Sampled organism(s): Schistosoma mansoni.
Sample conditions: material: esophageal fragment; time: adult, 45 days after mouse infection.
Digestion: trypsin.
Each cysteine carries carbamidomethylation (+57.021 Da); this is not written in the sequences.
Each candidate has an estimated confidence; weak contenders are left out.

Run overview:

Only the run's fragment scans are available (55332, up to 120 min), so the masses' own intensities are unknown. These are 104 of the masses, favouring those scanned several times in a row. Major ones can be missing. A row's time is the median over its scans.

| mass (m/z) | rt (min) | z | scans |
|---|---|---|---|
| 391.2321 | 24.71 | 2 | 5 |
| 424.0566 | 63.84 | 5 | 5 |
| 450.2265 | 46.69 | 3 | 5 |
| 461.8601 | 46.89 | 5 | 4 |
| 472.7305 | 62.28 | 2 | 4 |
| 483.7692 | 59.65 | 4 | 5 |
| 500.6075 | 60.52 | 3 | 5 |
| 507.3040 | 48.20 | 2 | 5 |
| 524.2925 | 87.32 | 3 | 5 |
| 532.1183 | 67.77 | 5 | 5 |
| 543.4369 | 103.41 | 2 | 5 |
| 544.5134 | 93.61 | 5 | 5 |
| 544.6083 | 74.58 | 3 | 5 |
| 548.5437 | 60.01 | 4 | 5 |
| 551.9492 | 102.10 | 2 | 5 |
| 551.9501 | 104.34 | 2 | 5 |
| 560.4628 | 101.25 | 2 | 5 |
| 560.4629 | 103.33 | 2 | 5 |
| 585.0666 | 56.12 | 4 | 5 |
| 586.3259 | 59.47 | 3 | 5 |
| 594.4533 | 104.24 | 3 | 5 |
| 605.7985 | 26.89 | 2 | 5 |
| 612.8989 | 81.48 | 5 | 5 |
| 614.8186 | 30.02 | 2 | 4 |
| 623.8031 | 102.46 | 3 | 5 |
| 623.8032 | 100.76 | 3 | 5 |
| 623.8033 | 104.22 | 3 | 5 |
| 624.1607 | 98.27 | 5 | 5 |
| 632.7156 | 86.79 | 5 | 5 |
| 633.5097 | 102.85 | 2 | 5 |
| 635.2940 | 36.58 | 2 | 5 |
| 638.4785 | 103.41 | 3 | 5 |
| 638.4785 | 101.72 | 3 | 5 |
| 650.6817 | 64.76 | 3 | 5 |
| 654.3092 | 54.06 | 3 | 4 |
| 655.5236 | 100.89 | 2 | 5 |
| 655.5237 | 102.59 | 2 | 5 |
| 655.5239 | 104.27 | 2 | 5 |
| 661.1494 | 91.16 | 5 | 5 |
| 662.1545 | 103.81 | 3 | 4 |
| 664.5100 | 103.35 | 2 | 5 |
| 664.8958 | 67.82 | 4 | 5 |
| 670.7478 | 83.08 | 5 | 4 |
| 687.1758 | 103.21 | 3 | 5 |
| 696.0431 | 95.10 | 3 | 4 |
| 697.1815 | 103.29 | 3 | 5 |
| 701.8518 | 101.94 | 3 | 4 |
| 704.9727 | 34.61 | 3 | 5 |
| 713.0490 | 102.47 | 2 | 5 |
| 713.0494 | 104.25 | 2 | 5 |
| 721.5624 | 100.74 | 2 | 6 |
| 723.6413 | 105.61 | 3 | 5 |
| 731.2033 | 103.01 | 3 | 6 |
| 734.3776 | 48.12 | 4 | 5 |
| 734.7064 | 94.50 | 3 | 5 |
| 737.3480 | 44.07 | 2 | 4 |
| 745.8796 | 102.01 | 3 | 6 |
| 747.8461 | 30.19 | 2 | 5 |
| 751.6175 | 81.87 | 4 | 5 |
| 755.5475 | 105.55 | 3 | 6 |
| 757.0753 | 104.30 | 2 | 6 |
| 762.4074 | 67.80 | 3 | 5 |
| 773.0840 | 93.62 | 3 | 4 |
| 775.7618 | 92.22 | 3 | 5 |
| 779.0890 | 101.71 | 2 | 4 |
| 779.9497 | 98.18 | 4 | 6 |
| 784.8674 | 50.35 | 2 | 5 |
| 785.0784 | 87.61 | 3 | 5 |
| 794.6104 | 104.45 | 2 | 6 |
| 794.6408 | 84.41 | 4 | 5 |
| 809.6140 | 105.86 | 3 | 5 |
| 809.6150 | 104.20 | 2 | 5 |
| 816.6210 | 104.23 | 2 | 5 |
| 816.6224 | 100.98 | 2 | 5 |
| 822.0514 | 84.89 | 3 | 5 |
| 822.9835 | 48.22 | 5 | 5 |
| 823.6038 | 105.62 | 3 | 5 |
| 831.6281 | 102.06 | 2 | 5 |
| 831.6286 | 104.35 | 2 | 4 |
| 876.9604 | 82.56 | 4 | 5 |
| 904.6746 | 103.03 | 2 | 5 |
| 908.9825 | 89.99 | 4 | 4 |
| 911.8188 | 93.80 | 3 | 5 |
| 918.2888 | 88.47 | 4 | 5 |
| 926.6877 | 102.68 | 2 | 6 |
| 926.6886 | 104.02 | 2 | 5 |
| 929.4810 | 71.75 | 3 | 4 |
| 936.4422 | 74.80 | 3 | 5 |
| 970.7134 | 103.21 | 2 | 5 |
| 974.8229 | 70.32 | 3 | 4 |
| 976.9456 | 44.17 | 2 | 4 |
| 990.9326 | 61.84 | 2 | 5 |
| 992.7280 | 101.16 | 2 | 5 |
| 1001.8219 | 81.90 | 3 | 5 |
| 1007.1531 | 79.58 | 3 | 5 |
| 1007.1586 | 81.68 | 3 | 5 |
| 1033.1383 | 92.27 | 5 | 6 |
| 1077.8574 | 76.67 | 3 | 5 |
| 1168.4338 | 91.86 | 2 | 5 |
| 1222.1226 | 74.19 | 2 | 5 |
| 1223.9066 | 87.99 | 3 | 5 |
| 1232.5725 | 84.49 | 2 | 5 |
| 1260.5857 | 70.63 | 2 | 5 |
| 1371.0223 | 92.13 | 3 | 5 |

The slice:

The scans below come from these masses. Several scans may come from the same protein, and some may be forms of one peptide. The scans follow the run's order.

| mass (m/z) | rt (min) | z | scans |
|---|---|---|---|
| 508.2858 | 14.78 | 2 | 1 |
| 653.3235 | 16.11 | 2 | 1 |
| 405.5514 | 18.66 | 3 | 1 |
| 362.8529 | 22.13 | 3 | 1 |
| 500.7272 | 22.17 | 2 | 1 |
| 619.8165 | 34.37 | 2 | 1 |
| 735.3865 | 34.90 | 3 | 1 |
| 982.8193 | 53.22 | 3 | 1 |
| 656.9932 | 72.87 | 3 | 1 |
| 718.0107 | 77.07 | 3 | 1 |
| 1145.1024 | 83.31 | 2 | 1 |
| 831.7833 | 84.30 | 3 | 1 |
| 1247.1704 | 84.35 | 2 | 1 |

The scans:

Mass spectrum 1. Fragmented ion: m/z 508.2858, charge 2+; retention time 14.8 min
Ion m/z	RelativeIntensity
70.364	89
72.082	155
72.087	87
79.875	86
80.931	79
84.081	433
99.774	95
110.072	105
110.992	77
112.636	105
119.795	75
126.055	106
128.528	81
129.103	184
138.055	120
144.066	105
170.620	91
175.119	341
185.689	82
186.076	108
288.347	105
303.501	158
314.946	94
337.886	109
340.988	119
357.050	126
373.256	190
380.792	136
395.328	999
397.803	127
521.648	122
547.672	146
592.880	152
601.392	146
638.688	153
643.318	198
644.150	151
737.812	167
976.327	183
Proposed sequence: KNREDVVR (35%)
Source protein: Translocon-associated protein subunit gamma (G4LZB1), if the peptide is right
Interpreted peaks:
* 175.119 = y_1
* 373.256 = y_3
* 643.318 = b_5
* 72.082 = imm. V
* 84.081 = imm. K-NH3

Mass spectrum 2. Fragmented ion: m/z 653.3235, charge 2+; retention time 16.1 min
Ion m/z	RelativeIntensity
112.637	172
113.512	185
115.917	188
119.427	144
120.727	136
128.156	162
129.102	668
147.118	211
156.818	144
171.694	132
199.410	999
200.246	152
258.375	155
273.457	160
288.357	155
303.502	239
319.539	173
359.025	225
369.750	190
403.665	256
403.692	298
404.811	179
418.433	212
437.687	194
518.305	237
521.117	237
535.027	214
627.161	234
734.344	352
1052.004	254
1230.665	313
Proposed sequence: KSDQINTSAGER (60%)
Source protein: Putative dead box ATP-dependent RNA helicase (A0A3Q0KSW8), if the peptide is right
Interpreted peaks:
* 734.344 = y_7

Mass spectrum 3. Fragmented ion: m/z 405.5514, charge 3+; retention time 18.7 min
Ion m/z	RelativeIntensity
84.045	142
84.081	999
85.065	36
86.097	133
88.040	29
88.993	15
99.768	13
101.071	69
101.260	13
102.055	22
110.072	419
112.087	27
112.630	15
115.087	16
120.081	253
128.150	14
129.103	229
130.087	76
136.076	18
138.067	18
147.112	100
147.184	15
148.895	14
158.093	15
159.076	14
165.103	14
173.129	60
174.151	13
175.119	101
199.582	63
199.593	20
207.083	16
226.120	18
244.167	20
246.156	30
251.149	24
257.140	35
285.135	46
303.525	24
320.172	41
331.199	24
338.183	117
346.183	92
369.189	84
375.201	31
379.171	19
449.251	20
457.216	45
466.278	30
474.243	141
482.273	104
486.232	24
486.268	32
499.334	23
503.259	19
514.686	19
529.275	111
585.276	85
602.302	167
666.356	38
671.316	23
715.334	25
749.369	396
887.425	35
Proposed sequence: KSLHFQQGNR (99%)
Source protein: Signal recognition particle subunit SRP68 (G4VPU6)
Interpreted peaks:
* 175.119 = y_1
* 346.183 = y_3
* 474.243 = y_4
* 602.302 = y_5
* 749.369 = y_6
* 466.278 = b_4
* 158.093 = y_1-NH3
* 457.216 = y_4-NH3
* 585.276 = y_5-NH3
* 449.251 = b_4-NH3
* 320.172 = int SLH-H2O
* 338.183 = int SLH
* 84.045 = imm. Q-NH3
* 84.081 = imm. K-NH3
* 86.097 = imm. L/I
* 101.071 = imm. Q
* 110.072 = imm. H
* 112.087 = imm. R-NH3
* 120.081 = imm. F

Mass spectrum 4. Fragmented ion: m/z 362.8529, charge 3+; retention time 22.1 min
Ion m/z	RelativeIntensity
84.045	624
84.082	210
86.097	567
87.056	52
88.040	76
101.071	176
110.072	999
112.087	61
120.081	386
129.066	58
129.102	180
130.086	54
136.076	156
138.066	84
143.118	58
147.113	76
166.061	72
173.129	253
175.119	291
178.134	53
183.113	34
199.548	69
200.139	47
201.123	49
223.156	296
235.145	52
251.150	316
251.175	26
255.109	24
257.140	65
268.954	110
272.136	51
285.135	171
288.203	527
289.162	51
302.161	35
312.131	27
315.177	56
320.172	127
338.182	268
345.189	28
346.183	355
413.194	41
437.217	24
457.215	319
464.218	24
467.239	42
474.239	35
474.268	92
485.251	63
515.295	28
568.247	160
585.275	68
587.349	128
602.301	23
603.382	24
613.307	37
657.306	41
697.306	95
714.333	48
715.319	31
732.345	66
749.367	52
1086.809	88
Relative to scan 3, this peptide measures about 128.10 Da lighter. Recurring here: scan 3's y_1, y_3, y_4, y_5 and y_6. Moved by the same mass: that scan's b_4 to 338.182 (b_3 here).
Proposed sequence: SLHFQQGNR (99%)
Source protein: Signal recognition particle subunit SRP68 (G4VPU6)
Interpreted peaks:
* 175.119 = y_1
* 289.162 = y_2
* 346.183 = y_3
* 474.239 = y_4
* 602.301 = y_5
* 749.367 = y_6
* 201.123 = b_2
* 338.182 = b_3
* 485.251 = b_4
* 613.307 = b_5
* 272.136 = y_2-NH3
* 457.215 = y_4-NH3
* 585.275 = y_5-NH3
* 732.345 = y_6-NH3
* 183.113 = b_2-H2O
* 320.172 = b_3-H2O
* 467.239 = b_4-H2O
* 173.129 = a_2
* 223.156 = int LH-CO
* 251.150 = int LH
* 257.140 = int HF-CO
* 285.135 = int HF
* 413.194 = int HFQ
* 84.045 = imm. Q-NH3
* 86.097 = imm. L/I
* 87.056 = imm. N
* 101.071 = imm. Q
* 110.072 = imm. H
* 112.087 = imm. R-NH3
* 120.081 = imm. F

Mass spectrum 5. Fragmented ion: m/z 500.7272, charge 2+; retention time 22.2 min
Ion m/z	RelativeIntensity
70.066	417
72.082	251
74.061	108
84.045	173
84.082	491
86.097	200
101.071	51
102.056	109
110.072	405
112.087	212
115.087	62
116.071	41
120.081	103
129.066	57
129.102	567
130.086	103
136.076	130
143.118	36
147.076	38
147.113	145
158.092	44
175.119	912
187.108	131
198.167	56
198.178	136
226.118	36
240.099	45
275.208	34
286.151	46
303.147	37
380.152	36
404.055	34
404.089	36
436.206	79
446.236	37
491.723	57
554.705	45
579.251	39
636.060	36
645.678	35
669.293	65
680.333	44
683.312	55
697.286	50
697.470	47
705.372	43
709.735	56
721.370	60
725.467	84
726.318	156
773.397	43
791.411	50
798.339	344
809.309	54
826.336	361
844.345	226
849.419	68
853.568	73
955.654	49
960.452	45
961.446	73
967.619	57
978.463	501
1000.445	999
Proposed sequence: RFQM[Oxidation]CSR (40%)
Source protein: Signal recognition particle subunit SRP68 (G4VPU6), if the peptide is right
Interpreted peaks:
* 175.119 = y_1
* 697.286 = y_5
* 844.345 = y_6
* 826.336 = b_6
* 158.092 = y_1-NH3
* 809.309 = b_6-NH3
* 798.339 = a_6
* 491.723 = precursor-H2O^2
* 1000.445 = precursor
* 84.045 = imm. Q-NH3
* 101.071 = imm. Q
* 112.087 = imm. R-NH3
* 120.081 = imm. F

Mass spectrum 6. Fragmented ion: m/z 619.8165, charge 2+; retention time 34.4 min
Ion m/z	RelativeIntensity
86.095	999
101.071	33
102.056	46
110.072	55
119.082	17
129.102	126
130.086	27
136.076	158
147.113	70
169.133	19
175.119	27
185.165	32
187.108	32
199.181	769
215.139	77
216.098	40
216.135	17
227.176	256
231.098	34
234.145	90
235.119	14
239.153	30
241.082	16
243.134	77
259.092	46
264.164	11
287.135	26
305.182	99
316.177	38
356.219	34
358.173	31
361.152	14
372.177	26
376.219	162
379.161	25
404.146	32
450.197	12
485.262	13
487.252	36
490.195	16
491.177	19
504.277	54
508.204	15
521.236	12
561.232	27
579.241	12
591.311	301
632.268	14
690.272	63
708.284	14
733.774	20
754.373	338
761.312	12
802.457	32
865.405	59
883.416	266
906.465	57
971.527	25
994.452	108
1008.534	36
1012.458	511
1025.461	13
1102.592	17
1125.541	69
Proposed sequence: LLEEYSQAASK (99%)
Source protein: Translocon-associated protein subunit gamma (G4LZB1)
Interpreted peaks:
* 147.113 = y_1
* 234.145 = y_2
* 305.182 = y_3
* 376.219 = y_4
* 504.277 = y_5
* 591.311 = y_6
* 754.373 = y_7
* 883.416 = y_8
* 1012.458 = y_9
* 1125.541 = y_10
* 227.176 = b_2
* 356.219 = b_3
* 485.262 = b_4
* 129.102 = y_1-H2O
* 130.086 = y_1-NH3
* 216.135 = y_2-H2O
* 487.252 = y_5-NH3
* 865.405 = y_8-H2O
* 994.452 = y_9-H2O
* 199.181 = a_2
* 215.139 = int LE-CO
* 216.098 = int SQ
* 231.098 = int EE-CO
* 241.082 = int EE-H2O
* 243.134 = int LE
* 259.092 = int EE
* 287.135 = int SQA
* 358.173 = int SQAA
* 361.152 = int YSQ-H2O
* 372.177 = int LEE
* 379.161 = int YSQ
* 450.197 = int YSQA
* 508.204 = int EYSQ
* 86.095 = imm. L/I
* 101.071 = imm. Q
* 102.056 = imm. E
* 136.076 = imm. Y

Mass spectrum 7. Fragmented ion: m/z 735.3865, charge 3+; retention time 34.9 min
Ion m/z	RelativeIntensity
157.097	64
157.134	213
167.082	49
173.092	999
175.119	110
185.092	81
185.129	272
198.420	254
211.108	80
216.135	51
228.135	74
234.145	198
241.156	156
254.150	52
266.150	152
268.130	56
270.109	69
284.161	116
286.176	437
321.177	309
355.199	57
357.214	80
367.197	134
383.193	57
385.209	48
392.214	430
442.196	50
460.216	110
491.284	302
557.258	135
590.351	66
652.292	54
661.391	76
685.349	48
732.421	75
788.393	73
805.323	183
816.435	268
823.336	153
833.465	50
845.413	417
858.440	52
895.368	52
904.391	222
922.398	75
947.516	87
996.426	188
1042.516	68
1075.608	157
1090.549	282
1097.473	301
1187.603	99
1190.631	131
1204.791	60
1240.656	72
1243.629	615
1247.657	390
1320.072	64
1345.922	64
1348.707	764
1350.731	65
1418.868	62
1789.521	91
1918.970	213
Proposed sequence: TAIASEPSVTGDKNTAAVVASSK (99%)
Source protein: Signal recognition particle subunit SRP68 (G4VPU6)
Interpreted peaks:
* 234.145 = y_2
* 321.177 = y_3
* 392.214 = y_4
* 491.284 = y_5
* 590.351 = y_6
* 661.391 = y_7
* 732.421 = y_8
* 833.465 = y_9
* 947.516 = y_10
* 1075.608 = y_11
* 1190.631 = y_12
* 1247.657 = y_13
* 1348.707 = y_14
* 816.435 = y_17^2
* 1918.970 = y_20
* 173.092 = b_2
* 286.176 = b_3
* 357.214 = b_4
* 216.135 = y_2-H2O
* 157.097 = int PS-CO
* 157.134 = int AI-CO
* 167.082 = int PS-H2O
* 185.092 = int PS
* 185.129 = int AI
* 266.150 = int PSV-H2O
* 284.161 = int PSV
* 385.209 = int PSVT
* 557.258 = int PSVTGD

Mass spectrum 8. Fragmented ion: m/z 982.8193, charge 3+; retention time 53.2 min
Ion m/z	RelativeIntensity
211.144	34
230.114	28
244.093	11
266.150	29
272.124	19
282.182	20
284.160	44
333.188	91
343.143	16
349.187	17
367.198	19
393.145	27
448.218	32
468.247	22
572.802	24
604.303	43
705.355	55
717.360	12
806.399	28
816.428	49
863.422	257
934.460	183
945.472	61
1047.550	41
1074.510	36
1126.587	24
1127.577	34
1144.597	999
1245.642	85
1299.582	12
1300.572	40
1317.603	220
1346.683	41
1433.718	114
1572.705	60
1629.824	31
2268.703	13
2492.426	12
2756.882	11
Proposed sequence: AASMLDKVEENEPVSTTPLAGTTGVDASR (99%)
Source protein: Signal recognition particle subunit SRP68 (G4VPU6)
Interpreted peaks:
* 333.188 = y_3
* 448.218 = y_4
* 604.303 = y_6
* 705.355 = y_7
* 806.399 = y_8
* 863.422 = y_9
* 934.460 = y_10
* 1047.550 = y_11
* 1144.597 = y_12
* 572.802 = y_12^2
* 1245.642 = y_13
* 1346.683 = y_14
* 1433.718 = y_15
* 230.114 = b_3
* 717.360 = b_7
* 816.428 = b_8
* 945.472 = b_9
* 1074.510 = b_10
* 1317.603 = b_12
* 1126.587 = y_12-H2O
* 1127.577 = y_12-NH3
* 343.143 = b_4-H2O
* 1299.582 = b_12-H2O
* 1300.572 = b_12-NH3
* 211.144 = int PL
* 244.093 = int EN
* 266.150 = int PVS-H2O
* 272.124 = int GVD
* 282.182 = int PLA
* 284.160 = int PVS

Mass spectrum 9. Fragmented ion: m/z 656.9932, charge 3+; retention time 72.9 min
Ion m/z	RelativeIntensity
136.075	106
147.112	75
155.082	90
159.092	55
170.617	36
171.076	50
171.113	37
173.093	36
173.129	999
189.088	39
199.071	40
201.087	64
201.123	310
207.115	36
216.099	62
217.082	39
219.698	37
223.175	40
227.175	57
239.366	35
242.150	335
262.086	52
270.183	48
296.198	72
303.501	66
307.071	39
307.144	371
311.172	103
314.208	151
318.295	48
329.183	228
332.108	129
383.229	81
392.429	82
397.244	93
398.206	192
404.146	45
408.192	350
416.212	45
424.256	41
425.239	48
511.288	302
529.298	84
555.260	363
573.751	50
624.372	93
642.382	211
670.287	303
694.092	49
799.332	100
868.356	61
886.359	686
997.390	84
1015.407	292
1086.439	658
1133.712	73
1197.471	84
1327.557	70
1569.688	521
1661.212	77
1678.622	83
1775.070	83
Proposed sequence: SLQSLILQAESEDFTCK (99%)
Source protein: Signal recognition particle subunit SRP68 (G4VPU6)
Interpreted peaks:
* 147.112 = y_1
* 307.144 = y_2
* 408.192 = y_3
* 555.260 = y_4
* 670.287 = y_5
* 799.332 = y_6
* 886.359 = y_7
* 1015.407 = y_8
* 1086.439 = y_9
* 201.123 = b_2
* 329.183 = b_3
* 416.212 = b_4
* 529.298 = b_5
* 642.382 = b_6
* 868.356 = y_7-H2O
* 997.390 = y_8-H2O
* 1197.471 = y_10-NH3
* 311.172 = b_3-H2O
* 398.206 = b_4-H2O
* 511.288 = b_5-H2O
* 624.372 = b_6-H2O
* 173.129 = a_2
* 173.093 = int AE-CO
* 189.088 = int ES-CO
* 199.071 = int ES-H2O
* 201.087 = int AE
* 216.099 = int QS
* 217.082 = int ES
* 227.175 = int LI
* 242.150 = int LQ
* 262.086 = int TC
* 296.198 = int SLI-H2O
* 314.208 = int SLI
* 332.108 = int SED

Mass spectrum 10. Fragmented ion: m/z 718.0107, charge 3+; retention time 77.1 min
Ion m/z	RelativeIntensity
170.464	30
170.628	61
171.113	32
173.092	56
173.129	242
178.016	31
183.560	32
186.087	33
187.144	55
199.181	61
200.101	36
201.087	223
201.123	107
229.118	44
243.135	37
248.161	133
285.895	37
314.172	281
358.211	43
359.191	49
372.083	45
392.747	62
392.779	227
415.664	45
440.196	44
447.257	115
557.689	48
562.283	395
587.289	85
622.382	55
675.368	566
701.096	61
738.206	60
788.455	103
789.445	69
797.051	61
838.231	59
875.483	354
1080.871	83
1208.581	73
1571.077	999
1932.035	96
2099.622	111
Proposed sequence: AELLCSMEDDLSLLDAQTK (99%)
Source protein: Signal recognition particle subunit SRP68 (G4VPU6)
Interpreted peaks:
* 248.161 = y_2
* 447.257 = y_4
* 562.283 = y_5
* 675.368 = y_6
* 788.455 = y_7
* 875.483 = y_8
* 201.087 = b_2
* 314.172 = b_3
* 587.289 = b_5
* 358.211 = y_3-H2O
* 359.191 = y_3-NH3
* 173.092 = a_2
* 173.129 = int LS-CO
* 200.101 = int AQ
* 201.123 = int LS
* 229.118 = int DL
* 243.135 = int EL

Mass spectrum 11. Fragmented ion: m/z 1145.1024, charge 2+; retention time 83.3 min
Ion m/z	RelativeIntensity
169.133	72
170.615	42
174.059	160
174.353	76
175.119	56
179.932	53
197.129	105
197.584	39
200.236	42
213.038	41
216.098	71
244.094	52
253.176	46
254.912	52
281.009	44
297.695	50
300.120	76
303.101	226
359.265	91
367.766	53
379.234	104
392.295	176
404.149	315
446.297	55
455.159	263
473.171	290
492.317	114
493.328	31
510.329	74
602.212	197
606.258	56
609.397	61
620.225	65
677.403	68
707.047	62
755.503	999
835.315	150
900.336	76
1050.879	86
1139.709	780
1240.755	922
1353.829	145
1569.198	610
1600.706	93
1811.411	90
Proposed sequence: [Acetyl]-METSENTTITPSSIPVLSLVK (99%)
Source protein: Signal recognition particle subunit SRP68 (G4VPU6)
Interpreted peaks:
* 359.265 = y_3
* 446.297 = y_4
* 755.503 = y_7
* 1139.709 = y_11
* 1240.755 = y_12
* 1353.829 = y_13
* 174.059 = b_1
* 303.101 = b_2
* 404.149 = b_3
* 620.225 = b_5
* 835.315 = b_7
* 473.171 = b_4-H2O
* 602.212 = b_5-H2O
* 169.133 = int PV-CO
* 197.129 = int PV
* 216.098 = int NT
* 244.094 = int EN
* 510.329 = int PVLSL
* 609.397 = int PVLSLV

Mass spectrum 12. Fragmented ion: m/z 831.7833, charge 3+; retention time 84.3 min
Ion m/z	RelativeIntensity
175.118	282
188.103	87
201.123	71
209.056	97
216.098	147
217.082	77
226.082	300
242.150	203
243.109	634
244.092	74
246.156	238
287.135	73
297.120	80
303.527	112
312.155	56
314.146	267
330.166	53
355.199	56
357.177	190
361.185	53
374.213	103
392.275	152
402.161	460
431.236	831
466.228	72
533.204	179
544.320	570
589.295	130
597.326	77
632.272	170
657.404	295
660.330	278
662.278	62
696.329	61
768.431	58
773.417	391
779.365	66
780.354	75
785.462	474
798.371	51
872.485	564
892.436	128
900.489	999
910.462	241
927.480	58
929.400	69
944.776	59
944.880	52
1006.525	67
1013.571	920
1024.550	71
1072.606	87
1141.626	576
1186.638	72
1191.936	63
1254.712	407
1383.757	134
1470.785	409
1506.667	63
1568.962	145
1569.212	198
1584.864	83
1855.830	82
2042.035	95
Proposed sequence: NQAPDGLTLLSELQLDQLLGQAR (99%)
Source protein: Signal recognition particle subunit SRP68 (G4VPU6)
Interpreted peaks:
* 175.118 = y_1
* 246.156 = y_2
* 374.213 = y_3
* 431.236 = y_4
* 544.320 = y_5
* 657.404 = y_6
* 785.462 = y_7
* 900.489 = y_8
* 1013.571 = y_9
* 1141.626 = y_10
* 1254.712 = y_11
* 1383.757 = y_12
* 1470.785 = y_13
* 243.109 = b_2
* 314.146 = b_3
* 696.329 = b_7
* 910.462 = b_9
* 768.431 = y_7-NH3
* 226.082 = b_2-NH3
* 297.120 = b_3-NH3
* 779.365 = b_8-H2O
* 780.354 = b_8-NH3
* 1006.525 = b_10-NH3
* 201.123 = int LS
* 216.098 = int DQ-CO
* 217.082 = int SE
* 242.150 = int LQ
* 244.092 = int DQ
* 312.155 = int LSE-H2O
* 330.166 = int LSE
* 357.177 = int QLD
* 597.326 = int PDGLTL

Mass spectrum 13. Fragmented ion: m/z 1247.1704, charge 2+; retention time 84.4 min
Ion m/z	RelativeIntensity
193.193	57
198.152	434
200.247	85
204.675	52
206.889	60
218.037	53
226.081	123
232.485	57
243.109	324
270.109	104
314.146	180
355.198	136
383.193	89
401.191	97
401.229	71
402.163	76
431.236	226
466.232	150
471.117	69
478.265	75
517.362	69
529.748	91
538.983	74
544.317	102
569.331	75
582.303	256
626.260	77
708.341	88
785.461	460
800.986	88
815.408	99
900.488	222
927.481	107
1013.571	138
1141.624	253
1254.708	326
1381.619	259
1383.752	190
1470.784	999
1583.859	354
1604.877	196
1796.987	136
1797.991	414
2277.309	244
Same neutral mass as scan 12, in a different charge state and at about the same time. Shared peaks include that scan's y_5, y_7, y_8, y_9, y_10, y_11, y_12 and y_13.
Proposed sequence: NQAPDGLTLLSELQLDQLLGQAR (99%)
Source protein: Signal recognition particle subunit SRP68 (G4VPU6)
Interpreted peaks:
* 431.236 = y_4
* 544.317 = y_5
* 785.461 = y_7
* 900.488 = y_8
* 1013.571 = y_9
* 1141.624 = y_10
* 1254.708 = y_11
* 1383.752 = y_12
* 1470.784 = y_13
* 1583.859 = y_14
* 1797.991 = y_16
* 243.109 = b_2
* 314.146 = b_3
* 226.081 = b_2-NH3
* 270.109 = int PDG
* 383.193 = int PDGL

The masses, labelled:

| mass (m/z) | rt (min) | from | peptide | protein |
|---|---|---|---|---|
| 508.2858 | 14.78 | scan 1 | KNREDVVR (only a guess) | Translocon-associated protein subunit gamma (G4LZB1), if the peptide is right |
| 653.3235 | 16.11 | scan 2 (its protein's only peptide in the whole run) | KSDQINTSAGER (uncertain) | Putative dead box ATP-dependent RNA helicase (A0A3Q0KSW8), if the peptide is right (rests on one peptide) |
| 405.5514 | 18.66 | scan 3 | KSLHFQQGNR | Signal recognition particle subunit SRP68 (G4VPU6) |
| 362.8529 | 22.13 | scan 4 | SLHFQQGNR | Signal recognition particle subunit SRP68 (G4VPU6) |
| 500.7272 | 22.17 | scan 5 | RFQM[Oxidation]CSR (only a guess) | Signal recognition particle subunit SRP68 (G4VPU6), if the peptide is right |
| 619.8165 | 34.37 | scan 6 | LLEEYSQAASK | Translocon-associated protein subunit gamma (G4LZB1) |
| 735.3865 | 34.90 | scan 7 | TAIASEPSVTGDKNTAAVVASSK | Signal recognition particle subunit SRP68 (G4VPU6) |
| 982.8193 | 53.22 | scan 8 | AASMLDKVEENEPVSTTPLAGTTGVDASR | Signal recognition particle subunit SRP68 (G4VPU6) |
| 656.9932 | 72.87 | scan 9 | SLQSLILQAESEDFTCK | Signal recognition particle subunit SRP68 (G4VPU6) |
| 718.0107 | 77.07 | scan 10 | AELLCSMEDDLSLLDAQTK | Signal recognition particle subunit SRP68 (G4VPU6) |
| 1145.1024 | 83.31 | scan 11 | [Acetyl]-METSENTTITPSSIPVLSLVK | Signal recognition particle subunit SRP68 (G4VPU6) |
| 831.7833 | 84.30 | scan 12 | NQAPDGLTLLSELQLDQLLGQAR | Signal recognition particle subunit SRP68 (G4VPU6) |
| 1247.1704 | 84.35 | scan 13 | NQAPDGLTLLSELQLDQLLGQAR | Signal recognition particle subunit SRP68 (G4VPU6) |

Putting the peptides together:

- Scans 3, 4, 7, 8, 9, 10, 11, 12 and 13: 8 peptides of Signal recognition particle subunit SRP68 (G4VPU6). These scans cover residues 1-21, 50-59, 120-138, 220-242, 313-335 and 502-547 of its 637 residues. Scan 5 may belong here too.